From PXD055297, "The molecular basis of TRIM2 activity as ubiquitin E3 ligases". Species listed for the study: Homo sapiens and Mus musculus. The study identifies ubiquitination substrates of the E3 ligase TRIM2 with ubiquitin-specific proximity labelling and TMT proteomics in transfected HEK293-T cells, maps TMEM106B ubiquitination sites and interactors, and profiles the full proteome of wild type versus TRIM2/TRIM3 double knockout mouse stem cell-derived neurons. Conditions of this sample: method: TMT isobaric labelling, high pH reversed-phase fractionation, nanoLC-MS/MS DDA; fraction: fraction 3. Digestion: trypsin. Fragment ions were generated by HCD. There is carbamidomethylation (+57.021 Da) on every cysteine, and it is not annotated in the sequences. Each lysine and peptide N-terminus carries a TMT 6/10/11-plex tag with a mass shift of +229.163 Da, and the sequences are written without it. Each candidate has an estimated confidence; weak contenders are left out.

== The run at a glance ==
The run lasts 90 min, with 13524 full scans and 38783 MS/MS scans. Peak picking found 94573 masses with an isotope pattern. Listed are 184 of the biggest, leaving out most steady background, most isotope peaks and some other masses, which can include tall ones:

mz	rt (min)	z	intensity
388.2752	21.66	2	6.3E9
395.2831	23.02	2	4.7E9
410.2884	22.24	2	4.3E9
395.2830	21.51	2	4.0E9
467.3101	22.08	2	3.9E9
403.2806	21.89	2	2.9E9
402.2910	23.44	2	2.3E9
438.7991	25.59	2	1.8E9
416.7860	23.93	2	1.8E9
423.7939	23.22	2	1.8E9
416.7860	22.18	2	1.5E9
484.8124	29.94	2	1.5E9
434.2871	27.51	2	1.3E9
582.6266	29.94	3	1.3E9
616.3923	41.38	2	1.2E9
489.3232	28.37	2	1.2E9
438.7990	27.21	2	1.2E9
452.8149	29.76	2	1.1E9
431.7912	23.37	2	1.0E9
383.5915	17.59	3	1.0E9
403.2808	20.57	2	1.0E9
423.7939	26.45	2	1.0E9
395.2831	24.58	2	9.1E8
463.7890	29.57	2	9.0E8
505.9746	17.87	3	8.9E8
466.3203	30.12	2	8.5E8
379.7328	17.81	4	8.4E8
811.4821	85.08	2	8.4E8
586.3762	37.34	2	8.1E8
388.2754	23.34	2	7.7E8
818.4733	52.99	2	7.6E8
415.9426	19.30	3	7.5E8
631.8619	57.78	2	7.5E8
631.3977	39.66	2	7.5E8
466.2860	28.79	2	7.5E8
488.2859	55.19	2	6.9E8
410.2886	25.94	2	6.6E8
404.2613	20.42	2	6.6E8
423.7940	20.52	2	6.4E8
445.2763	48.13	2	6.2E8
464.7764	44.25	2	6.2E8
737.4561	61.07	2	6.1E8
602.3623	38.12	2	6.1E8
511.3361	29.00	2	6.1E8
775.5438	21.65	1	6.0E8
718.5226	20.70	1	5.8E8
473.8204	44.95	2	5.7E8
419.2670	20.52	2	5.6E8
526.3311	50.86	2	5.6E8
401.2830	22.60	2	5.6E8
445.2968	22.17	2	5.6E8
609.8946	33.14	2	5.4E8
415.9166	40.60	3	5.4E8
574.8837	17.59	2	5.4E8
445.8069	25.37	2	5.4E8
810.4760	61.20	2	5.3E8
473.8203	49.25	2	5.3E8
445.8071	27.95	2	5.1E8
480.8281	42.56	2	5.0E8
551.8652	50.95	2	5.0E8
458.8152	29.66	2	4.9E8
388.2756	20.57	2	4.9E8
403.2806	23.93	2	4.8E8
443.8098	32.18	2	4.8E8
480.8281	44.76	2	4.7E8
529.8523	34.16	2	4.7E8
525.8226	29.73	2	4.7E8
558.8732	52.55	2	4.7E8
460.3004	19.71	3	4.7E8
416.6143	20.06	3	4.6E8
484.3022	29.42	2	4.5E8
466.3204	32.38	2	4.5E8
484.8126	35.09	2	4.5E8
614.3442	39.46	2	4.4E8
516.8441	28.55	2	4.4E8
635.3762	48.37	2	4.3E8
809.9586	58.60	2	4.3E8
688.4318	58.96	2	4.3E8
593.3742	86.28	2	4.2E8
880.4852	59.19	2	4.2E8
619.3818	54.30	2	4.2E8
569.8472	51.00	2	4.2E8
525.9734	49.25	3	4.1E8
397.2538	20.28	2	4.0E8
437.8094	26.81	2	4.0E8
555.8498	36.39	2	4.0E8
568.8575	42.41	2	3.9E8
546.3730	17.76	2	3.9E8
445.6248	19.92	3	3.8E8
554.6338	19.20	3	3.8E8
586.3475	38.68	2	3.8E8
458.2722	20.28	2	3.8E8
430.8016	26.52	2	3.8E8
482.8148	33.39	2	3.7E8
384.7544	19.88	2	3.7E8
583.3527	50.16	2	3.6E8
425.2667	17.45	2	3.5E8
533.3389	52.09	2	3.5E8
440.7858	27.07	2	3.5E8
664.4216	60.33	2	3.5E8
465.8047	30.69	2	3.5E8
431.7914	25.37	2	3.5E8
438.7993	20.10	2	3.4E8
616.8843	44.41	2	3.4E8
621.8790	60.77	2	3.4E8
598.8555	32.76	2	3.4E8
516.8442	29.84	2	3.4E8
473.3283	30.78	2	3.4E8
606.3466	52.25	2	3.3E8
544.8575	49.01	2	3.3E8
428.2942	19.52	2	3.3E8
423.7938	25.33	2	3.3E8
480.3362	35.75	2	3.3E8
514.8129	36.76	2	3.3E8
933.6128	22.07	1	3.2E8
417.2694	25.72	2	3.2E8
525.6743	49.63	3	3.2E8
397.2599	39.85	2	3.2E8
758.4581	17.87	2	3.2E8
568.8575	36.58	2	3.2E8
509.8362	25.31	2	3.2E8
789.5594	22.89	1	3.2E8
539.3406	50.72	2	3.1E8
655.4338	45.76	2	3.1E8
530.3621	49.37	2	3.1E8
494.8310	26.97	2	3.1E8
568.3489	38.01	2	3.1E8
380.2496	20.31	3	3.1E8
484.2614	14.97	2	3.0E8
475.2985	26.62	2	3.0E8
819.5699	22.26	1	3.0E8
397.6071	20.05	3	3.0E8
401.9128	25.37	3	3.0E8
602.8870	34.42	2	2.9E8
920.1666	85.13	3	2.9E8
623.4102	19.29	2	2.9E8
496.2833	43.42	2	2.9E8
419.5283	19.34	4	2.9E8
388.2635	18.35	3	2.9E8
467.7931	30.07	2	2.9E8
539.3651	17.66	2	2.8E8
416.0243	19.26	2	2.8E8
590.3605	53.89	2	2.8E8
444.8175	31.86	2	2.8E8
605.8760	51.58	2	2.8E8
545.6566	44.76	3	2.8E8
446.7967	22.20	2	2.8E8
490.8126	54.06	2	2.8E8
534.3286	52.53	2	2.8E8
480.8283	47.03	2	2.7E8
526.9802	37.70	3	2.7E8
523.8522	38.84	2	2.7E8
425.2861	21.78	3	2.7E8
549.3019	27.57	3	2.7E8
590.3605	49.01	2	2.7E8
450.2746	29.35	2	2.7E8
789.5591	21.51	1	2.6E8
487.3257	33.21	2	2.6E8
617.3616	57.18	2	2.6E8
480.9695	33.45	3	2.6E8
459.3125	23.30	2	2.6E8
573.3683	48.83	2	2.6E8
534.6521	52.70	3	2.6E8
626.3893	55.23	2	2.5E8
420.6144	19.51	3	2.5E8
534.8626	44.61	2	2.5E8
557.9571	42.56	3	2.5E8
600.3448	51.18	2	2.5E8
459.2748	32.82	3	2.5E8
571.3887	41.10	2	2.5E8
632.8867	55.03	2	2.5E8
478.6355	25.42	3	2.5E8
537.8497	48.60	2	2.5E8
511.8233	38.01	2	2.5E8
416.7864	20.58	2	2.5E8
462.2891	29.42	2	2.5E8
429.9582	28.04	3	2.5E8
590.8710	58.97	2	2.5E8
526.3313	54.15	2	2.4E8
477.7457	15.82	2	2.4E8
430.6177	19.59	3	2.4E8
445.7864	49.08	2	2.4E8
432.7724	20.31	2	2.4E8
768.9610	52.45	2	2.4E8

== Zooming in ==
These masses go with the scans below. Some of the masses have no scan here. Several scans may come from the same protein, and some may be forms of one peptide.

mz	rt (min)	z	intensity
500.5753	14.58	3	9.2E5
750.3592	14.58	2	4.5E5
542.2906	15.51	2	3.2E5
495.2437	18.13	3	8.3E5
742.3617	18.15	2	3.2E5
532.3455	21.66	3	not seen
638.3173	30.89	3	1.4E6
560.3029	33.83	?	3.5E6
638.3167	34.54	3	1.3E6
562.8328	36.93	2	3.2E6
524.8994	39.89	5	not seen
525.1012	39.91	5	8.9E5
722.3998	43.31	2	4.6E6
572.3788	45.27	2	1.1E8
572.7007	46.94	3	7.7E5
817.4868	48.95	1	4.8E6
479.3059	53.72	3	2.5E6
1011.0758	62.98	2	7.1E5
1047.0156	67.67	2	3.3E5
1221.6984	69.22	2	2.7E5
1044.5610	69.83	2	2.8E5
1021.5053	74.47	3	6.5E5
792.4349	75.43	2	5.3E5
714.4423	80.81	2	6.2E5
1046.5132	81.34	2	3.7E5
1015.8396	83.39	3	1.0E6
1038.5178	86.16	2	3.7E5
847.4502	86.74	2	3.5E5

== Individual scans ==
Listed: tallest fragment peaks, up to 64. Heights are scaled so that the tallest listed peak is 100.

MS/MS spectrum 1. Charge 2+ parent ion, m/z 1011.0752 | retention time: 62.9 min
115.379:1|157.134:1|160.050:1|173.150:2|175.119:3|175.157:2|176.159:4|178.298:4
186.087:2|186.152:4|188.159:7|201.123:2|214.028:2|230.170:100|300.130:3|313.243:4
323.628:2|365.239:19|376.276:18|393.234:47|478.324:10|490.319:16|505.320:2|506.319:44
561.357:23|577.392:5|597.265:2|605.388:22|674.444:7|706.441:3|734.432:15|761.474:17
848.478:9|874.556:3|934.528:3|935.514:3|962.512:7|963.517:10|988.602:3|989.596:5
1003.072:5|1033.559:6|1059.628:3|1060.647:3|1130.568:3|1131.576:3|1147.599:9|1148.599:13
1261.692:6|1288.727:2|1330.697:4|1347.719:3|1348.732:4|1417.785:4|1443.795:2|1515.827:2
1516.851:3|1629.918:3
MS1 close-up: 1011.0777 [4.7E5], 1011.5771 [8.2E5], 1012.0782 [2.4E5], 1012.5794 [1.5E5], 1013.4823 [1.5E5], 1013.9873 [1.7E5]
Candidate peptides:
  YLVENNANISIANK (confidence 99%)
From: Protein fem-1 homolog B (Fem1b, Q9Z2G0)
What each peak is:
* 230.170 = cleaved tag
* 393.234 = b1
* 506.319 = b2
* 561.357 = y3
* 605.388 = b3
* 365.239 = a1
* 376.276 = y1
* 761.474 = y5
* 490.319 = y2
* 734.432 = b4
* 478.324 = a2
* 848.478 = b5
* 1147.599 = b8
* 962.512 = b6
* 674.444 = y4
* 1033.559 = b7
* 577.392 = a3
* 1348.732 = b10 isotope
* 1330.697 = b10-NH3
* 988.602 = y7
* 874.556 = y6
* 1131.576 = b8-NH3 isotope
* 934.528 = a6
* 1130.568 = b8-NH3
* 1059.628 = y8
* 300.130 = internal NNA
* 1347.719 = b10
* 186.087 = internal NA
* 1515.827 = y12
* 201.123 = internal IS

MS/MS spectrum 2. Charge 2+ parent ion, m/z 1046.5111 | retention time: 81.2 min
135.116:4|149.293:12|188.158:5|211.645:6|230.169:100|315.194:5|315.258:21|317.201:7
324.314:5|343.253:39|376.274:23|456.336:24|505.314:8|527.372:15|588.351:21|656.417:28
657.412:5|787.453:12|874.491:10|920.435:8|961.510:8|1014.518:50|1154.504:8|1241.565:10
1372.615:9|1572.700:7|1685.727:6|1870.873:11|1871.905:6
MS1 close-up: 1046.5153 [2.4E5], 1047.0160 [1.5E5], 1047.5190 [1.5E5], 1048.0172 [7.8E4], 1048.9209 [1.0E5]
Candidate peptides:
  LLAEMSSFCGDM(ox)EK (confidence 99%)
From: Apoptosis inhibitor 5 (Api5, O35841)
What each peak is:
* 230.169 = cleaved tag
* 343.253 = b1
* 656.417 = b4
* 456.336 = b2
* 376.274 = y1
* 588.351 = y3-CH4SO
* 315.258 = a1
* 527.372 = b3
* 787.453 = b5
* 1241.565 = y9-CH4SO
* 874.491 = b6
* 961.510 = b7
* 505.314 = y2
* 920.435 = y6-CH4SO

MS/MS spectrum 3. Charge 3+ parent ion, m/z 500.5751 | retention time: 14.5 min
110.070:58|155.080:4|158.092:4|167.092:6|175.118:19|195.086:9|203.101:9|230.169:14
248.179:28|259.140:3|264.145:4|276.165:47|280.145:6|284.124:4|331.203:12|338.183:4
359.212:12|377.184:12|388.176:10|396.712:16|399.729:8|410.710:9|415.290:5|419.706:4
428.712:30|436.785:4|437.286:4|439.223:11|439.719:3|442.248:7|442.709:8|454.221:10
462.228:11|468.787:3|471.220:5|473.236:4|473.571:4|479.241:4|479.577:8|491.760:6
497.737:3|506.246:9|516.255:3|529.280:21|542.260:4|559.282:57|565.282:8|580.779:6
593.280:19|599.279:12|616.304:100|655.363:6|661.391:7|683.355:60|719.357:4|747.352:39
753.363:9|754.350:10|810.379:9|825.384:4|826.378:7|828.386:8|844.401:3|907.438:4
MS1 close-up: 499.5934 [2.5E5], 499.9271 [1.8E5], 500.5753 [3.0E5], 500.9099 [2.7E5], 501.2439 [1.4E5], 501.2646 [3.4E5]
Candidate peptides:
  EM(ox)SPGHGPGETR (confidence 99%)
From: Band 4.1-like protein 2 (Epb41l2, O70318)
What each peak is:
* 616.304 = y6
* 683.355 = b5-CH4SO
* 110.070 = Imm-H
* 559.282 = y5
* 276.165 = y2
* 747.352 = b5
* 529.280 = b3-CH4SO
* 175.118 = y1
* 593.280 = b3
* 230.169 = cleaved tag
* 377.184 = y7++
* 359.212 = b1
* 599.279 = y6-NH3
* 462.228 = y4
* 454.221 = y9++
* 753.363 = y7
* 506.246 = b2
* 195.086 = internal GH
* 810.379 = y8
* 565.282 = a3
* 442.709 = b6++
* 442.248 = b2-CH4SO
* 280.145 = y5++
* 167.092 = internal GH-CO
* 471.220 = b7++
* 719.357 = a5
* 158.092 = y1-NH3
* 907.438 = y9
* 479.241 = p-CH4SO+++
* 284.124 = internal PGE
* 542.260 = y5-NH3
* 155.080 = internal PG
* 497.737 = y10++
* 259.140 = y2-NH3

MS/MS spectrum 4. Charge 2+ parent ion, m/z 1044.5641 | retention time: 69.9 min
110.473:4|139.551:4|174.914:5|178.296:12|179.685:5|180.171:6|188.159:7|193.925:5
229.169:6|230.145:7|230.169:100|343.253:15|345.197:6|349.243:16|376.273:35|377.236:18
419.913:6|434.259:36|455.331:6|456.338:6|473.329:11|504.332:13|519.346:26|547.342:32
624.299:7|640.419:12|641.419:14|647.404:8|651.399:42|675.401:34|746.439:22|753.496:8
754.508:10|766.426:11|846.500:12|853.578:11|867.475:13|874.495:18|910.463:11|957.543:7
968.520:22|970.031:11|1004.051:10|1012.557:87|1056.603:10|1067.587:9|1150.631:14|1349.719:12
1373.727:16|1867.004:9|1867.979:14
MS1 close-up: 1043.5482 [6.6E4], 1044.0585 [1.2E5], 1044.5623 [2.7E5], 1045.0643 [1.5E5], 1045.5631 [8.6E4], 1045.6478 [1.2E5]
Candidate peptides:
  FGIQAQM(ox)VTTDFQK (confidence 99%)
From: Proteasome subunit beta type-3 (Psmb3, Q9R1P1)
What each peak is:
* 230.169 = cleaved tag
* 1012.557 = p-CH4SO++
* 651.399 = y3
* 434.259 = b2
* 376.273 = y1
* 675.401 = b4
* 547.342 = b3
* 519.346 = a3
* 746.439 = b5
* 968.520 = y6
* 874.495 = b6
* 377.236 = b1
* 349.243 = a1
* 1373.727 = b11-CH4SO
* 1150.631 = y8-CH4SO
* 867.475 = y5
* 504.332 = y2
* 1349.719 = y10-CH4SO
* 846.500 = a6
* 766.426 = y4
* 1056.603 = b8-CH4SO
* 1067.587 = y7
* 647.404 = a4

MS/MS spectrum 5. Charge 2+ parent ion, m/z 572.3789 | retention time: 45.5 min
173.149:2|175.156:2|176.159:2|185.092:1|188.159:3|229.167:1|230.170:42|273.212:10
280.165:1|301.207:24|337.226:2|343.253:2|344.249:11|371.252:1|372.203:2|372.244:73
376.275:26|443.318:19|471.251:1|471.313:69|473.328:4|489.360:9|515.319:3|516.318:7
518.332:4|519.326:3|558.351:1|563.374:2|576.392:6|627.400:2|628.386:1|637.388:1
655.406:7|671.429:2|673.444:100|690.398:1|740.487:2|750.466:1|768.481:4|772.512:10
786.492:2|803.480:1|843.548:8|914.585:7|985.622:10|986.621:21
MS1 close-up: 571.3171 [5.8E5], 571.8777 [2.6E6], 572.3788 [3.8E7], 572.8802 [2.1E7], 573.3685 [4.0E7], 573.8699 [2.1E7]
Candidate peptides:
  AAVPSIK (confidence 99%)
From: Phosphoglycerate kinase 1 (Pgk1, P09411)
What each peak is:
* 673.444 = y4
* 372.244 = b2
* 471.313 = b3
* 230.170 = cleaved tag
* 376.275 = y1
* 301.207 = b1
* 443.318 = a3
* 344.249 = a2
* 772.512 = y5
* 273.212 = a1
* 489.360 = y2
* 843.548 = y6
* 576.392 = y3
* 768.481 = b6
* 740.487 = a6
* 563.374 = p-H2O++
* 337.226 = y4++
* 750.466 = b6-H2O
* 185.092 = internal PS
* 637.388 = b5-H2O

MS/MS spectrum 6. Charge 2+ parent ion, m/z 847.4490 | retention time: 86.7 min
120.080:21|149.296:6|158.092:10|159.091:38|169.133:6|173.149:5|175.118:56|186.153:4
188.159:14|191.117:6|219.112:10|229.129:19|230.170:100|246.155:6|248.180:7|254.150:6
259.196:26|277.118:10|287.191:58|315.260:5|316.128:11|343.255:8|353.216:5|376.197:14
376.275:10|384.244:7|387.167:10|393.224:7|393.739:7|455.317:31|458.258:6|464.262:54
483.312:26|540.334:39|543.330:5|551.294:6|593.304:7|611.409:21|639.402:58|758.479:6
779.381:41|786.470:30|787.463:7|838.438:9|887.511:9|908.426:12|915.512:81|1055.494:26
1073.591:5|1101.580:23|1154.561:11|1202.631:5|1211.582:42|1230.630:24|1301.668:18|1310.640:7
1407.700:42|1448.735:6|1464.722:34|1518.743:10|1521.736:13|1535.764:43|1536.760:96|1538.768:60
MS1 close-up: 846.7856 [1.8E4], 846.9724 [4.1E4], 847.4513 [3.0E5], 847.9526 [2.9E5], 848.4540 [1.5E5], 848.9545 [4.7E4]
Candidate peptides:
  GPVGVFEWEAFAR (confidence 99%)
From: Phosphoglycerate kinase 1 (Pgk1, P09411)
What each peak is:
* 230.170 = cleaved tag
* 915.512 = b7
* 639.402 = b5
* 287.191 = b1
* 175.118 = y1
* 464.262 = y4
* 1211.582 = y10
* 1407.700 = y12
* 779.381 = y6
* 540.334 = b4
* 159.091 = Imm-W
* 455.317 = a3
* 786.470 = b6
* 483.312 = b3
* 1055.494 = y8
* 259.196 = a1
* 1230.630 = b9
* 611.409 = a5
* 120.080 = Imm-F
* 229.129 = y2-NH3
* 1301.668 = b10
* 376.197 = y3-NH3
* 908.426 = y7
* 1154.561 = y9
* 316.128 = internal EW
* 158.092 = y1-NH3
* 387.167 = internal WEA
* 219.112 = internal AF
* 277.118 = internal FE
* 838.438 = p-H2O++
* 384.244 = b2
* 393.224 = y3
* 1310.640 = y11
* 593.304 = y5
* 191.117 = internal AF-CO
* 1448.735 = b11
* 254.150 = internal PVG
* 246.155 = y2
* 758.479 = a6
* 353.216 = internal PVGV

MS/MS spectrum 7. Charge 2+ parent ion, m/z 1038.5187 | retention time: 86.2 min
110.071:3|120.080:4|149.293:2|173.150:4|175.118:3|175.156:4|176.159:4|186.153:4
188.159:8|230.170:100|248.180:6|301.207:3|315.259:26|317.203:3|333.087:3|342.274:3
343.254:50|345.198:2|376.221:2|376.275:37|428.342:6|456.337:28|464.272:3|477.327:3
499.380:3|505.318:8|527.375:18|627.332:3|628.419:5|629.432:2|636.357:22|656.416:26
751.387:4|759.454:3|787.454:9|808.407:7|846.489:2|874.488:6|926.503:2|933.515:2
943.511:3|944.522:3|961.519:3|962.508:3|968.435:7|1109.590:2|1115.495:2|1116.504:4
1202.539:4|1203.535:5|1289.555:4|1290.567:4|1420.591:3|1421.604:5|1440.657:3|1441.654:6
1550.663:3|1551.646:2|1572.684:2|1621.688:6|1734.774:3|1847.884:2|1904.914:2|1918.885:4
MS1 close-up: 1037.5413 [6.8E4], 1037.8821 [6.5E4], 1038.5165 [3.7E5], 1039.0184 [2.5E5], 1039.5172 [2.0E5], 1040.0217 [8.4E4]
Against scan 2, this peptide measures about 15.98 Da lighter. The peaks in common include scan 2's b2, b3, b4, b5, b6, b7, y1 and y2.
Candidate peptides:
  LLAEMSSFCGDMEK (confidence 99%)
From: Apoptosis inhibitor 5 (Api5, O35841)
What each peak is:
* 230.170 = cleaved tag
* 343.254 = b1
* 376.275 = y1
* 456.337 = b2
* 656.416 = b4
* 315.259 = a1
* 636.357 = y3
* 527.375 = b3
* 787.454 = b5
* 505.318 = y2
* 968.435 = y6
* 808.407 = y5
* 874.488 = b6
* 428.342 = a2
* 628.419 = a4
* 1203.535 = y8 isotope
* 751.387 = y4
* 1290.567 = y9 isotope
* 1289.555 = y9
* 1202.539 = y8
* 120.080 = Imm-F
* 961.519 = b7
* 499.380 = a3
* 1440.657 = b11
* 944.522 = b7-H2O isotope
* 943.511 = b7-H2O
* 1420.591 = y10
* 333.087 = internal CGD
* 1115.495 = y7
* 846.489 = a6

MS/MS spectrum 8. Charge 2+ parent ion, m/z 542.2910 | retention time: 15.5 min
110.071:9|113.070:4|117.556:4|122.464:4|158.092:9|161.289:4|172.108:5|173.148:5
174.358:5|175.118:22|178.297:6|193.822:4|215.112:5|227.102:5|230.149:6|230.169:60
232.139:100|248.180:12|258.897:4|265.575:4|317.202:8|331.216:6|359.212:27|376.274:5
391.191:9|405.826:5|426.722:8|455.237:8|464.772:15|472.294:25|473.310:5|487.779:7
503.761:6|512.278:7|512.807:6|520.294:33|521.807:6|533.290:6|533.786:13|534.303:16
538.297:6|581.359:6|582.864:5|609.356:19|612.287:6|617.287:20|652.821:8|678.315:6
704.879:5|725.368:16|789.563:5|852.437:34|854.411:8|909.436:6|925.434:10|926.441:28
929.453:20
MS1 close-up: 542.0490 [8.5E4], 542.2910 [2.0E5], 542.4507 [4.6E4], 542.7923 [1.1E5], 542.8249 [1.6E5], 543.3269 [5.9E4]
Candidate peptides:
  ELHQDGR (confidence 80%)
From: Lysosomal alpha-glucosidase (Gaa, P70699), if the peptide is right
What each peak is:
* 232.139 = y2
* 230.169 = cleaved tag
* 852.437 = b5
* 359.212 = b1
* 472.294 = b2
* 175.118 = y1
* 609.356 = b3
* 725.368 = y6
* 110.071 = Imm-H
* 158.092 = y1-NH3
* 455.237 = b6++
* 426.722 = b5++
* 581.359 = a3
* 612.287 = y5
* 331.216 = a1
* 533.290 = p-H2O++
* 215.112 = y2-NH3

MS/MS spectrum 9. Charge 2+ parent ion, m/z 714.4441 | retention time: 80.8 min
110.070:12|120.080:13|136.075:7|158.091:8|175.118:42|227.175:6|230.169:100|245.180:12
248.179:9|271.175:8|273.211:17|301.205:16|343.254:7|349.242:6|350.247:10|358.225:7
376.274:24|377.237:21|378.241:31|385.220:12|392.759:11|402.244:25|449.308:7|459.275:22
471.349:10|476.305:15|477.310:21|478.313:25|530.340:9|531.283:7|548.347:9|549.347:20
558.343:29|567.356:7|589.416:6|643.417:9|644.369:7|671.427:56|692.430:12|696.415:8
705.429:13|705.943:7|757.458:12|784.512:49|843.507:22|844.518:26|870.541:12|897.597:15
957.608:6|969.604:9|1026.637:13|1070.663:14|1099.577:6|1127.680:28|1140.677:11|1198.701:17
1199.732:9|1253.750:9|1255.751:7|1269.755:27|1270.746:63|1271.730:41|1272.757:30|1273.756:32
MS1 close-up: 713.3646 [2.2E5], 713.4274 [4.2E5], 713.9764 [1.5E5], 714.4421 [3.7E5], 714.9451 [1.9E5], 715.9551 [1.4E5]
Candidate peptides:
  AGTVILLENLR (confidence 99%)
From: Phosphoglycerate kinase 1 (Pgk1, P09411)
What each peak is:
* 230.169 = cleaved tag
* 671.427 = b5
* 784.512 = b6
* 175.118 = y1
* 558.343 = b4
* 1127.680 = y10
* 402.244 = y3
* 459.275 = b3
* 273.211 = a1
* 301.205 = b1
* 476.305 = y8-H2O++
* 897.597 = b7
* 1070.663 = y9
* 705.429 = p-H2O++
* 1026.637 = b8
* 870.541 = y7
* 757.458 = y6
* 385.220 = y3-NH3
* 1140.677 = b9
* 1253.750 = b10
* 969.604 = y8
* 271.175 = y2-NH3
* 158.091 = y1-NH3
* 531.283 = y4
* 358.225 = b2
* 644.369 = y5

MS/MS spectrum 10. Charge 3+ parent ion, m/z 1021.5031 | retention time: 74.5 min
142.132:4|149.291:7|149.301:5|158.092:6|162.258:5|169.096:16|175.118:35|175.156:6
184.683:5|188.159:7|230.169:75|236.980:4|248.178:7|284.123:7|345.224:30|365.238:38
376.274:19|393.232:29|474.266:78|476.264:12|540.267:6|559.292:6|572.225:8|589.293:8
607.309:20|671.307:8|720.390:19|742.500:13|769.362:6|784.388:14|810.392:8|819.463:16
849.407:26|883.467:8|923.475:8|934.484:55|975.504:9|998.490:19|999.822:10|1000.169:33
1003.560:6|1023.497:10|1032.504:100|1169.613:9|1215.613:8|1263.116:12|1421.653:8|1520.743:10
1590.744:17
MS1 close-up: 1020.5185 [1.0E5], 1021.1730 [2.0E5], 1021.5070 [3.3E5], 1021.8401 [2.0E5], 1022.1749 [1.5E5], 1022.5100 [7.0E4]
Candidate peptides:
  YM(ox)MIVDPAISSAGPAGSYRPYDEGLR isolated at M+1 (confidence 85%)
  YMM(ox)IVDPAISSAGPAGSYRPYDEGLR isolated at M+1 (confidence 5%)
Positional isomers that this scan does not fully resolve.
From: Lysosomal alpha-glucosidase (Gaa, P70699)
What each peak is (top candidate):
* 1032.504 = y20++
* 474.266 = y4
* 230.169 = cleaved tag
* 934.484 = b6-CH4SO
* 365.238 = a1
* 175.118 = y1
* 345.224 = y3
* 393.232 = b1
* 849.407 = y7
* 607.309 = b3-CH4SO
* 998.490 = b6
* 720.390 = b4-CH4SO
* 1590.744 = y15-H2O
* 169.096 = internal PA
* 819.463 = b5-CH4SO
* 784.388 = b4
* 1023.497 = y20-H2O++
* 671.307 = b3
* 589.293 = y5
* 883.467 = b5
* 284.123 = internal DPA
* 769.362 = y14++
* 158.092 = y1-NH3
* 540.267 = b2

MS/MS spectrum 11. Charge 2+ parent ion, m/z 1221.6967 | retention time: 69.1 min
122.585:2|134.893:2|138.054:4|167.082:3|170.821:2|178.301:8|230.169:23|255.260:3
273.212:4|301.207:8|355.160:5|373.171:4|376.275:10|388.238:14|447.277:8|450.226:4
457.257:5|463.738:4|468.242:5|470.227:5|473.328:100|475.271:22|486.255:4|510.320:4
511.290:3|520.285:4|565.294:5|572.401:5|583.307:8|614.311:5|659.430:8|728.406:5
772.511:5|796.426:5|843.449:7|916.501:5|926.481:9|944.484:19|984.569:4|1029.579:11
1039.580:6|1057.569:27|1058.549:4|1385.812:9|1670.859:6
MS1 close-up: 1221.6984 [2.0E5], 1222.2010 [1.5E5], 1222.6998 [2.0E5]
Candidate peptides:
  ASSPPSSTIPSTSLQLSVPK (confidence 99%)
From: Zinc finger protein 280C (Znf280c, Q6P3Y5)
What each peak is:
* 473.328 = y2
* 1057.569 = b9
* 230.169 = cleaved tag
* 475.271 = b3
* 944.484 = b8
* 388.238 = b2
* 1029.579 = a9
* 376.275 = y1
* 1385.812 = y11
* 926.481 = b8-H2O
* 301.207 = b1
* 583.307 = internal PPSSTI
* 447.277 = a3
* 659.430 = y4
* 843.449 = b7
* 1039.580 = b9-H2O
* 1670.859 = b15
* 470.227 = internal PPSST
* 614.311 = internal PSTSLQ
* 772.511 = y5
* 457.257 = b3-H2O
* 572.401 = y3
* 984.569 = y17++
* 373.171 = internal PSST
* 273.212 = a1
* 486.255 = internal PSSTI

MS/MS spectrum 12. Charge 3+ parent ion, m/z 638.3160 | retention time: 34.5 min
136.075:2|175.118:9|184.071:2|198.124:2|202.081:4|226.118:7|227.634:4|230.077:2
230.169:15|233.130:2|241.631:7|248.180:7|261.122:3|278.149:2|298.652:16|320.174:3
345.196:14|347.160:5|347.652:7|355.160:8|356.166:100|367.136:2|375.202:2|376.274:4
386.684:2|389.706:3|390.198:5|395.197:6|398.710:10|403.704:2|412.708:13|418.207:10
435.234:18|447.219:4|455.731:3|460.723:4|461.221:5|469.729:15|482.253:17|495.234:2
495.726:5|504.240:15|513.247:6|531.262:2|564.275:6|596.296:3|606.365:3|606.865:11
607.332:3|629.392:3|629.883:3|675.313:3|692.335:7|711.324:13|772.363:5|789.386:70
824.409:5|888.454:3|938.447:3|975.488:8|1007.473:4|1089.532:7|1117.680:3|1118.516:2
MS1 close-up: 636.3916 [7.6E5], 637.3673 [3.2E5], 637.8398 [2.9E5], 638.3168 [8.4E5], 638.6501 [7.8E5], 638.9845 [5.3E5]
Candidate peptides:
  N(deam)HNDLNSVPQEPYR (confidence 99%)
From: Lysosomal alpha-glucosidase (Gaa, P70699)
What each peak is:
* 356.166 = b4++
* 789.386 = y6
* 435.234 = y3
* 482.253 = b2
* 298.652 = b3++
* 469.729 = b6++
* 230.169 = cleaved tag
* 504.240 = b7-H2O++
* 345.196 = b1
* 711.324 = b4
* 412.708 = b5++
* 418.207 = y3-NH3
* 175.118 = y1
* 355.160 = internal PQE
* 975.488 = y8
* 241.631 = b2++
* 226.118 = internal PQ
* 347.652 = b4-NH3++
* 692.335 = y5
* 1089.532 = y9
* 564.275 = y4
* 395.197 = y6++
* 513.247 = b7++
* 772.363 = y6-NH3
* 461.221 = b6-NH3++
* 347.160 = b4-H2O++
* 824.409 = b5
* 460.723 = b6-H2O++
* 202.081 = internal NS
* 1007.473 = b7-H2O
* 888.454 = y7
* 596.296 = b3
* 675.313 = y5-NH3
* 261.122 = internal PY
* 938.447 = b6
* 230.077 = internal ND
* 233.130 = internal PY-CO
* 386.684 = y6-NH3++
* 367.136 = internal HND
* 184.071 = internal NS-H2O
* 403.704 = b5-H2O++
* 198.124 = internal PQ-CO
* 136.075 = Imm-Y

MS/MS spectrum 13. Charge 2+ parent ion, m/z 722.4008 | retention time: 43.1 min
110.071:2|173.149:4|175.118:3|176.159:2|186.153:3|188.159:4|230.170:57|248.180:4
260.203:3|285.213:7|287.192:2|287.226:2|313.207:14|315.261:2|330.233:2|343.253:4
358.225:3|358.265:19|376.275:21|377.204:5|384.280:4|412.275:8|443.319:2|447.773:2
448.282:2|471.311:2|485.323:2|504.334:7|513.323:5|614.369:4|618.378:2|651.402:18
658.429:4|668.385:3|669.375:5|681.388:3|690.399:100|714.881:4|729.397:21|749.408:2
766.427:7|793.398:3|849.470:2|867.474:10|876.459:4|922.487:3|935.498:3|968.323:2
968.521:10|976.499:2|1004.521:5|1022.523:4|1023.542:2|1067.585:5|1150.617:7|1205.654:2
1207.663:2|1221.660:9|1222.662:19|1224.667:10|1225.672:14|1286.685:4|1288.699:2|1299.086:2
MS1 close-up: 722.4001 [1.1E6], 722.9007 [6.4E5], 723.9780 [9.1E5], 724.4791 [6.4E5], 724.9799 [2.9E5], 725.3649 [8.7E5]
Compared with scan 4, the neutral mass is about 644.33 Da lighter. Shared peaks include that scan's y1, y2, y3, y4, y5, y6 and y7.
Candidate peptides:
  M(ox)VTTDFQK (confidence 99%)
From: Proteasome subunit beta type-3 (Psmb3, Q9R1P1)
What each peak is:
* 690.399 = p-CH4SO++
* 230.170 = cleaved tag
* 729.397 = b5-CH4SO
* 376.275 = y1
* 358.265 = y1-H2O
* 651.402 = y3
* 867.474 = y5
* 968.521 = y6
* 412.275 = b2-CH4SO
* 766.427 = y4
* 504.334 = y2
* 1004.521 = b7-CH4SO
* 1067.585 = y7
* 513.323 = b3-CH4SO
* 377.204 = b1
* 876.459 = b6-CH4SO
* 614.369 = b4-CH4SO
* 793.398 = b5
* 749.408 = y4-NH3
* 448.282 = a2
* 849.470 = y5-H2O

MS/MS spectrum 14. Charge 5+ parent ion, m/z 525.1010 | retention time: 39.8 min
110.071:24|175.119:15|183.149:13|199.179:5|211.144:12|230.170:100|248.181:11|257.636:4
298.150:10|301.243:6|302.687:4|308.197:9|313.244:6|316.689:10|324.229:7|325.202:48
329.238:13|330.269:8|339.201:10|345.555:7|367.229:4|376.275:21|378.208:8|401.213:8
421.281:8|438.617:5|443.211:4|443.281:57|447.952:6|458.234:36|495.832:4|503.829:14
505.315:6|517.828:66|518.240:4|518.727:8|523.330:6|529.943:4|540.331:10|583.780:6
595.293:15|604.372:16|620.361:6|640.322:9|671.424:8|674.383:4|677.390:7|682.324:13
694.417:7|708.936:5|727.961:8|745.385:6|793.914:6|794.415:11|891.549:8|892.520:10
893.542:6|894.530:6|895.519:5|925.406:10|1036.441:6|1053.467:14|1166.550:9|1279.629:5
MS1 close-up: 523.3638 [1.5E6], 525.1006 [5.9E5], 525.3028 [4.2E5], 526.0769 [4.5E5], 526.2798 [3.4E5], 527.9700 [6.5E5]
Candidate peptides:
  VNPHKPPILIQNESHGPER isolated at M+1 (confidence 99%)
From: AF4/FMR2 family member 3 (Aff3, P51827)
What each peak is:
* 230.170 = cleaved tag
* 517.828 = b5++
* 443.281 = b2
* 458.234 = y4
* 110.071 = Imm-H
* 595.293 = y5
* 175.119 = y1
* 1053.467 = y9
* 682.324 = y6
* 329.238 = b1
* 183.149 = internal PI-CO
* 211.144 = internal PI
* 794.415 = y14++ isotope
* 339.201 = b4++
* 925.406 = y8
* 540.331 = b3
* 298.150 = y5++
* 640.322 = y11++
* 308.197 = internal PPI
* 1166.550 = y10
* 727.961 = b9++
* 421.281 = internal PPIL
* 401.213 = y3
* 518.727 = y9-NH3++
* 671.424 = b8++
* 324.229 = internal PIL
* 345.555 = b5+++
* 677.390 = b4
* 447.952 = b8+++
* 745.385 = y13++
* 793.914 = y14++
* 583.780 = y10++
* 1036.441 = y9-NH3
* 301.243 = a1
* 1279.629 = y11

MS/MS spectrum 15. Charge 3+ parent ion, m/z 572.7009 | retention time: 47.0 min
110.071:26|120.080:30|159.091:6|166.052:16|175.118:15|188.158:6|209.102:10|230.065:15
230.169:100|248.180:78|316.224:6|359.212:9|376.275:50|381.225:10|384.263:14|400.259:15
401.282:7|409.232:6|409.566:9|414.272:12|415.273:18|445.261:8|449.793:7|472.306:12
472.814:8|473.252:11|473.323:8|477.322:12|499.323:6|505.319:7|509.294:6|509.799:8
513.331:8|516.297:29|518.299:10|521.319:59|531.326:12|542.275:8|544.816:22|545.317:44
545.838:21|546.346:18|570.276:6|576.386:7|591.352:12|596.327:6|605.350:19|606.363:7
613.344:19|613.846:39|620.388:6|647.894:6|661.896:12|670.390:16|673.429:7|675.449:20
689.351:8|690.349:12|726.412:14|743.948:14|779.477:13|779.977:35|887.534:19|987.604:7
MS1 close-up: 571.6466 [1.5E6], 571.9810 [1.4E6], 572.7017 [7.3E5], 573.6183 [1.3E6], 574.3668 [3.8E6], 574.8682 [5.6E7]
Candidate peptides:
  ELKPDVVTK (confidence 99%)
From: Serum response factor-binding protein 1 (Srfbp1, Q9CZ91)
What each peak is:
* 230.169 = cleaved tag
* 521.319 = b5++
* 376.275 = y1
* 675.449 = y4
* 887.534 = y6
* 415.273 = b3++
* 477.322 = y2
* 661.896 = b8-H2O++
* 359.212 = b1
* 576.386 = y3
* 620.388 = b7++

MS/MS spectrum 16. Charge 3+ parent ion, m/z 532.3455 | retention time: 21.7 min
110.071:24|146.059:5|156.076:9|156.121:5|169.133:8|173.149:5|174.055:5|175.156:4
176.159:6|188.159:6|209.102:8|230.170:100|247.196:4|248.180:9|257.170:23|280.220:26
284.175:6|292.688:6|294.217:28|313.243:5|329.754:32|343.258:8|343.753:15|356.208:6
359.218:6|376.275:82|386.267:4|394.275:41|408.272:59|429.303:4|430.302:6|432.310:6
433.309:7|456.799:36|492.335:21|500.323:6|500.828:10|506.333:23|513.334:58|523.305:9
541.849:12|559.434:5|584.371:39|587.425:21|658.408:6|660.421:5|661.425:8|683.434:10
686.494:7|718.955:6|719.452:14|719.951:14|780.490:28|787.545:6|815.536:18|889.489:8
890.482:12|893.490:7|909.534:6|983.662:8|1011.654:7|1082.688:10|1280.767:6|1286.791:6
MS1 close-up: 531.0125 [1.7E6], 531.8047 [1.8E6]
Candidate peptides:
  KVEPVAHK (confidence 99%)
From: Band 4.1-like protein 2 (Epb41l2, O70318)
What each peak is:
* 230.170 = cleaved tag
* 376.275 = y1
* 408.272 = b3++
* 513.334 = y2
* 584.371 = y3
* 456.799 = b4++
* 780.490 = y5
* 294.217 = b1++
* 110.071 = Imm-H
* 257.170 = y2++
* 506.333 = b5++
* 587.425 = b1
* 815.536 = b3
* 343.753 = b2++
* 541.849 = b6++
* 1082.688 = b6
* 683.434 = y4
* 983.662 = a5
* 209.102 = internal AH
* 1011.654 = b5
* 686.494 = b2
* 787.545 = a3
* 909.534 = y6
* 292.688 = y3++
* 284.175 = y3-NH3++
* 559.434 = a1

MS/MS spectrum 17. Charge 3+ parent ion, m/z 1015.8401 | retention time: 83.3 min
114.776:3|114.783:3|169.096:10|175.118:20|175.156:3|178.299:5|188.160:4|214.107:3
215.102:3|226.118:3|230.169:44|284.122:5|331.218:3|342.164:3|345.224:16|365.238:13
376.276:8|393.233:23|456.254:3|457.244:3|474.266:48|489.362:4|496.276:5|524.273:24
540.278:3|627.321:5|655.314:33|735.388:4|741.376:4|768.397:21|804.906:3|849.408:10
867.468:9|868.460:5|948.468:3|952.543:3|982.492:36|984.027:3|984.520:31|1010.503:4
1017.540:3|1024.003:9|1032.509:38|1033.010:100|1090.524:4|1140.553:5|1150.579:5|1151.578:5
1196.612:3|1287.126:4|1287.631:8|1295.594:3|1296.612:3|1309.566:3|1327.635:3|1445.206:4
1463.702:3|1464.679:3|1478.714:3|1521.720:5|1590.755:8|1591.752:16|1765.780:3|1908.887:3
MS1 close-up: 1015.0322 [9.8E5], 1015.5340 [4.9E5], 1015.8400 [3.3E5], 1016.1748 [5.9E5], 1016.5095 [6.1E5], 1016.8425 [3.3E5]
Candidate peptides:
  YMMIVDPAISSAGPAGSYRPYDEGLR (confidence 90%)
From: Lysosomal alpha-glucosidase (Gaa, P70699)
What each peak is:
* 474.266 = y4
* 230.169 = cleaved tag
* 1032.509 = y20++
* 982.492 = b6
* 655.314 = b3
* 524.273 = b2
* 393.233 = b1
* 768.397 = b4
* 175.118 = y1
* 1591.752 = y15-NH3
* 345.224 = y3
* 365.238 = a1
* 849.408 = y7
* 169.096 = internal PA
* 1024.003 = y20-NH3++
* 867.468 = b5
* 1590.755 = y15-H2O
* 284.122 = internal DPA
* 496.276 = a2
* 1151.578 = b8 isotope
* 627.321 = a3
* 1150.579 = b8
* 456.254 = y4-H2O
* 457.244 = y4-NH3
* 215.102 = internal VD
* 1295.594 = y11-NH3
* 226.118 = internal AGP
* 948.468 = y18++
* 1463.702 = y13-NH3

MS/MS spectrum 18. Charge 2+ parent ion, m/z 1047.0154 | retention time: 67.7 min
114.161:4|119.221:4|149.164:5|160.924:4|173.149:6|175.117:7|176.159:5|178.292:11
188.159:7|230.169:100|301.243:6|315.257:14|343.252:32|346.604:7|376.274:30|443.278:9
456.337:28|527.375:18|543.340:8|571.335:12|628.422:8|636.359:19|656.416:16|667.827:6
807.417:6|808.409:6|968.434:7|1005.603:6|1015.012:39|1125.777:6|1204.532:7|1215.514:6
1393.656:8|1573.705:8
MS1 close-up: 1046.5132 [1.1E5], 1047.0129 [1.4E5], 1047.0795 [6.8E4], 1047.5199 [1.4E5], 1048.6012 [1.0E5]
Candidate peptides:
  LLAEM(ox)SSFCGDMEK isolated at M+1 (confidence 99%)
From: Apoptosis inhibitor 5 (Api5, O35841)
What each peak is:
* 230.169 = cleaved tag
* 343.252 = b1
* 376.274 = y1
* 456.337 = b2
* 636.359 = y3
* 527.375 = b3
* 656.416 = b4
* 315.257 = a1
* 628.422 = a4
* 968.434 = y6
* 808.409 = y5

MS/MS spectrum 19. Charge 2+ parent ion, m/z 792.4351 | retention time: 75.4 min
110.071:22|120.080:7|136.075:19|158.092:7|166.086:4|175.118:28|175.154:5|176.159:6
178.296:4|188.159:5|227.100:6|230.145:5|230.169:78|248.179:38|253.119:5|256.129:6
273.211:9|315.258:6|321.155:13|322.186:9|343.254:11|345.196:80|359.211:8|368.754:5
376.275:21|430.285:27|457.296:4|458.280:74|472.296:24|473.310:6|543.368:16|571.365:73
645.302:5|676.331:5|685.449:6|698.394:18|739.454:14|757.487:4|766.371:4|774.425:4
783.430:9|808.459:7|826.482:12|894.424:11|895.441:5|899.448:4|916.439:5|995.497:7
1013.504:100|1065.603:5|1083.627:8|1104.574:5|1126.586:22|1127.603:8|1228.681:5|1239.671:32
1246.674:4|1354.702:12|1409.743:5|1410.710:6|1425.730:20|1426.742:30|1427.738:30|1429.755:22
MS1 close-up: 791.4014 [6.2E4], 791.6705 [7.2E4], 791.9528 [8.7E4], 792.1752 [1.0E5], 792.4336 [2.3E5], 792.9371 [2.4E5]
Candidate peptides:
  DLLPASLGSYYR (confidence 99%)
From: Receptor-type tyrosine-protein phosphatase gamma (Ptprg, Q05909)
What each peak is:
* 1013.504 = y9
* 345.196 = b1
* 230.169 = cleaved tag
* 458.280 = b2
* 571.365 = b3
* 1239.671 = y11
* 175.118 = y1
* 430.285 = a2
* 1126.586 = y10
* 136.075 = Imm-Y
* 543.368 = a3
* 739.454 = b5
* 321.155 = y2-NH3
* 826.482 = b6
* 783.430 = p-H2O++
* 1083.627 = b9
* 995.497 = y9-H2O
* 158.092 = y1-NH3
* 256.129 = internal PAS
* 1409.743 = b11
* 1065.603 = b9-H2O
* 1228.681 = b10-H2O
* 645.302 = y5
* 916.439 = y8
* 1246.674 = b10

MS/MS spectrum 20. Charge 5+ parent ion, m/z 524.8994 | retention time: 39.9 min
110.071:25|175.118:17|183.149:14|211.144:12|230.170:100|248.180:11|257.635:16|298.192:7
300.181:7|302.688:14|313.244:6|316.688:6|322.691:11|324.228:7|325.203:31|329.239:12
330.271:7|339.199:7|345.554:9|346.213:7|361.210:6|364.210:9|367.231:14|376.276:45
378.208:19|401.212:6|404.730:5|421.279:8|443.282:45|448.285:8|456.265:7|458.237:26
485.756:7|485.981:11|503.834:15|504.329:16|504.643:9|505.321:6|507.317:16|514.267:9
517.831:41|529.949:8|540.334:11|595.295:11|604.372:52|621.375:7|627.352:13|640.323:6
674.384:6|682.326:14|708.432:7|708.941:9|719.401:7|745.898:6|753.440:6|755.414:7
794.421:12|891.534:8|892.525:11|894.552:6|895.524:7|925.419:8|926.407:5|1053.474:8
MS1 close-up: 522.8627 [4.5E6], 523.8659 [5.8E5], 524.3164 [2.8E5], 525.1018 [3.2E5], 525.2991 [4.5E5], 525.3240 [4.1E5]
Candidate peptides:
  VNPHKPPILIQNESHGPER (confidence 99%)
From: AF4/FMR2 family member 3 (Aff3, P51827)
What each peak is:
* 230.170 = cleaved tag
* 443.282 = b2
* 517.831 = b5++
* 458.237 = y4
* 110.071 = Imm-H
* 175.118 = y1
* 682.326 = y6
* 329.239 = b1
* 595.295 = y5
* 540.334 = b3
* 345.554 = b5+++
* 925.419 = y8
* 421.279 = internal PPIL
* 1053.474 = y9
* 324.228 = internal PIL
* 339.199 = b4++
* 401.212 = y3
* 640.323 = y11++

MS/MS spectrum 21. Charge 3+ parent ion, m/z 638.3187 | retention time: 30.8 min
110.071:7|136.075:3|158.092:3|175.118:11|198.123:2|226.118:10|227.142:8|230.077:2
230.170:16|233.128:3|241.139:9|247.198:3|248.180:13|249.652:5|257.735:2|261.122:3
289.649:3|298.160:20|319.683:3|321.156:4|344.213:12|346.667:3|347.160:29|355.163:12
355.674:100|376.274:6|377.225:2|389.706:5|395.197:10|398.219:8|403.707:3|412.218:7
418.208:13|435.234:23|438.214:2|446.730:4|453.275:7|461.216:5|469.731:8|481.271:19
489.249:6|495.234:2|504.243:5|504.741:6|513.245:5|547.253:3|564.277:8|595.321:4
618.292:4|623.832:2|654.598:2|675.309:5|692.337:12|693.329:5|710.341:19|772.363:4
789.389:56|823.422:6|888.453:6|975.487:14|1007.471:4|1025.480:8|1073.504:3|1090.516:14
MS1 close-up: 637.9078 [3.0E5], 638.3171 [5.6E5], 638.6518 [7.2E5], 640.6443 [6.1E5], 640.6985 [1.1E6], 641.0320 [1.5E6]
Same precursor as scan 12, but 4 min earlier. A modification may sit on another residue here, which would move the fragments between the two sites. The peaks in common include that scan's y1, y3, y4, y5, y6, y6++, y7 and y8.
Candidate peptides:
  NHNDLN(deam)SVPQEPYR (confidence 99%)
From: Lysosomal alpha-glucosidase (Gaa, P70699)
What each peak is:
* 355.674 = b4++
* 789.389 = y6
* 347.160 = b4-NH3++
* 435.234 = y3
* 298.160 = b3++
* 481.271 = b2
* 710.341 = b4
* 230.170 = cleaved tag
* 1090.516 = y9
* 975.487 = y8
* 418.208 = y3-NH3
* 355.163 = internal PQE
* 344.213 = b1
* 692.337 = y5
* 175.118 = y1
* 226.118 = internal PQ
* 395.197 = y6++
* 241.139 = b2++
* 564.277 = y4
* 469.731 = b6++
* 1025.480 = b7
* 453.275 = a2
* 412.218 = b5++
* 110.071 = Imm-H
* 823.422 = b5
* 504.741 = b7-H2O++ isotope
* 888.453 = y7
* 504.243 = b7-H2O++
* 675.309 = y5-NH3
* 461.216 = b6-NH3++
* 513.245 = b7++
* 772.363 = y6-NH3
* 1007.471 = b7-H2O
* 321.156 = y2-NH3
* 547.253 = y4-NH3
* 261.122 = internal PY
* 289.649 = b3-NH3++
* 233.128 = internal PY-CO
* 136.075 = Imm-Y
* 403.707 = b5-NH3++
* 158.092 = y1-NH3
* 198.123 = internal PQ-CO
* 230.077 = internal ND

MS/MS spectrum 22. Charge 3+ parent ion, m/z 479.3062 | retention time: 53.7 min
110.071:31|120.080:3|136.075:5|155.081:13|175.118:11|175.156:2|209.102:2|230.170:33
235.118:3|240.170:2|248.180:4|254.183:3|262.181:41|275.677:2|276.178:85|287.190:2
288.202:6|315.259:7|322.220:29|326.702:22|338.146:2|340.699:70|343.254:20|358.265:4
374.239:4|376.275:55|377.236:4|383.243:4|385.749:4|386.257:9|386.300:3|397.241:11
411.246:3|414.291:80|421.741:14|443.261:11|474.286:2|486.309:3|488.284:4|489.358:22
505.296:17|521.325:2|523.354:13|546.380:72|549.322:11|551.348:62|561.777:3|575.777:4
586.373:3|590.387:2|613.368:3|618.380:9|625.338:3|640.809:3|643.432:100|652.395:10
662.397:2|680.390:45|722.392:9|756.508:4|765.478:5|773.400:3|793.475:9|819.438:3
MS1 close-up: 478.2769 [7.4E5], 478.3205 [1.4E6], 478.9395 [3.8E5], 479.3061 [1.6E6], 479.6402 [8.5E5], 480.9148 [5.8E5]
Candidate peptides:
  LAHELPGIK (confidence 99%)
From: Deoxynucleotidyltransferase terminal-interacting protein 1 (Dnttip1, Q99LB0)
What each peak is:
* 643.432 = y4
* 276.178 = b3++
* 414.291 = b2
* 546.380 = y3
* 340.699 = b4++
* 551.348 = b3
* 376.275 = y1
* 680.390 = b4
* 230.170 = cleaved tag
* 110.071 = Imm-H
* 322.220 = y4++
* 489.358 = y2
* 343.254 = b1
* 523.354 = a3
* 155.081 = internal PG
* 397.241 = b5++
* 652.395 = a4
* 793.475 = b5
* 315.259 = a1
* 765.478 = a5
* 358.265 = y1-H2O
* 386.300 = a2
* 338.146 = internal AHE
* 209.102 = internal AH

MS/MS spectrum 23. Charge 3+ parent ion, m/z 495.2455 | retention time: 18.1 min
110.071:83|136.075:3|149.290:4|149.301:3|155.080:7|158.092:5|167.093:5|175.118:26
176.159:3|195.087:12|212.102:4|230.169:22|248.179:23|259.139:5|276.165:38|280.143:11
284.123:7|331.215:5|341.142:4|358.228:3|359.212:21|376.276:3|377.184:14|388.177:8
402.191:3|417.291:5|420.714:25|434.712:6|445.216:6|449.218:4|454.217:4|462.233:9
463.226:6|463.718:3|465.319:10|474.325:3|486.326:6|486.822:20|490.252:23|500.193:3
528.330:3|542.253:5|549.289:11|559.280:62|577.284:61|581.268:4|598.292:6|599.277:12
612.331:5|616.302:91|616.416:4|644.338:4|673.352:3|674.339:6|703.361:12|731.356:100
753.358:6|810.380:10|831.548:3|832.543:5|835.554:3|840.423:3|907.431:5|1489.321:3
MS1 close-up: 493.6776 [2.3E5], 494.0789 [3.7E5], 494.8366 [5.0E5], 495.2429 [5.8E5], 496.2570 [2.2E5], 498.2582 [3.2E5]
Relative to scan 3, the neutral mass is about 15.99 Da lighter. Shared peaks include that scan's y5, y5++, y6, y7, y7++, y8, y9 and y9++. Moved by the same mass, divided by the ion's charge: that scan's b2 to 490.252, b3 to 577.284, b5 to 731.356, b6++ to 434.712, b7++ to 463.226.
Candidate peptides:
  EMSPGHGPGETR (confidence 99%)
From: Band 4.1-like protein 2 (Epb41l2, O70318)
What each peak is:
* 731.356 = b5
* 616.302 = y6
* 110.071 = Imm-H
* 559.280 = y5
* 577.284 = b3
* 276.165 = y2
* 175.118 = y1
* 490.252 = b2
* 230.169 = cleaved tag
* 359.212 = b1
* 377.184 = y7++
* 599.277 = y6-NH3
* 703.361 = a5
* 195.087 = internal GH
* 549.289 = a3
* 280.143 = y5++
* 810.380 = y8
* 462.233 = y4
* 388.177 = y3-NH3
* 284.123 = internal PGE
* 155.080 = internal PG
* 463.226 = b7++
* 445.216 = y9-H2O++
* 598.292 = y6-H2O
* 674.339 = b4
* 434.712 = b6++
* 753.358 = y7
* 542.253 = y5-NH3
* 259.139 = y2-NH3
* 158.092 = y1-NH3
* 907.431 = y9
* 167.093 = internal GH-CO
* 331.215 = a1
* 341.142 = internal GPGE
* 454.217 = y9++
* 212.102 = internal GPG

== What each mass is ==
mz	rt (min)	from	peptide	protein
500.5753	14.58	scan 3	EM(ox)SPGHGPGETR	Epb41l2
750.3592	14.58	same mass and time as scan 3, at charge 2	EM(ox)SPGHGPGETR	Epb41l2
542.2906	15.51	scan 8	ELHQDGR (uncertain)	Gaa, if the peptide is right
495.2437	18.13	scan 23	EMSPGHGPGETR	Epb41l2
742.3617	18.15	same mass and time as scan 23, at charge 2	EMSPGHGPGETR	Epb41l2
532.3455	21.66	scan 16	KVEPVAHK	Epb41l2
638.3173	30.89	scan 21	NHNDLN(deam)SVPQEPYR	Gaa
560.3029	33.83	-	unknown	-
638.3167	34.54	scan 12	N(deam)HNDLNSVPQEPYR	Gaa
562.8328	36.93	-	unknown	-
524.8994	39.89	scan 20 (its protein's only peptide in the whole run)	VNPHKPPILIQNESHGPER	Aff3 (rests on one peptide)
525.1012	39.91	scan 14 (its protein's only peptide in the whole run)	VNPHKPPILIQNESHGPER isolated at M+1	Aff3 (rests on one peptide)
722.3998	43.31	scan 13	M(ox)VTTDFQK	Psmb3
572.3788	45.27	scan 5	AAVPSIK	Pgk1
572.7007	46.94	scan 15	ELKPDVVTK	Srfbp1
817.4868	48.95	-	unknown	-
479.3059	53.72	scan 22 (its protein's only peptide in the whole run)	LAHELPGIK	Dnttip1 (rests on one peptide)
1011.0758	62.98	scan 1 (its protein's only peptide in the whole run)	YLVENNANISIANK	Fem1b (rests on one peptide)
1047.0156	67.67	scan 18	LLAEM(ox)SSFCGDMEK isolated at M+1	Api5
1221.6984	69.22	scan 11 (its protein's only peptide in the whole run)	ASSPPSSTIPSTSLQLSVPK	Znf280c (rests on one peptide)
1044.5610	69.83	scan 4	FGIQAQM(ox)VTTDFQK	Psmb3
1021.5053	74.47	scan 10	YM(ox)MIVDPAISSAGPAGSYRPYDEGLR isolated at M+1 (site uncertain)	Gaa
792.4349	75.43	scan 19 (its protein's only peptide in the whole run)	DLLPASLGSYYR	Ptprg (rests on one peptide)
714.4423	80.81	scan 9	AGTVILLENLR	Pgk1
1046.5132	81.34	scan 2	LLAEMSSFCGDM(ox)EK	Api5
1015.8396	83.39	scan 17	YMMIVDPAISSAGPAGSYRPYDEGLR	Gaa
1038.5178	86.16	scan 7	LLAEMSSFCGDMEK	Api5
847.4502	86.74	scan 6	GPVGVFEWEAFAR	Pgk1

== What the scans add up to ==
- Scans 3, 16 and 23: 2 peptides of Band 4.1-like protein 2 (Epb41l2, O70318). These scans cover residues 696-715 of its 988 residues.
- Scans 4 and 13: 2 peptides of Proteasome subunit beta type-3 (Psmb3, Q9R1P1). These scans cover residues 28-41 of its 205 residues.
- Scans 5, 6 and 9: 3 peptides of Phosphoglycerate kinase 1 (Pgk1, P09411). These scans cover residues 42-48, 113-123 and 338-350 of its 417 residues.
- Scans 10, 12, 17 and 21: 2 peptides of Lysosomal alpha-glucosidase (Gaa, P70699). These scans cover residues 438-463 and 673-686 of its 953 residues. Scan 8 may belong here too.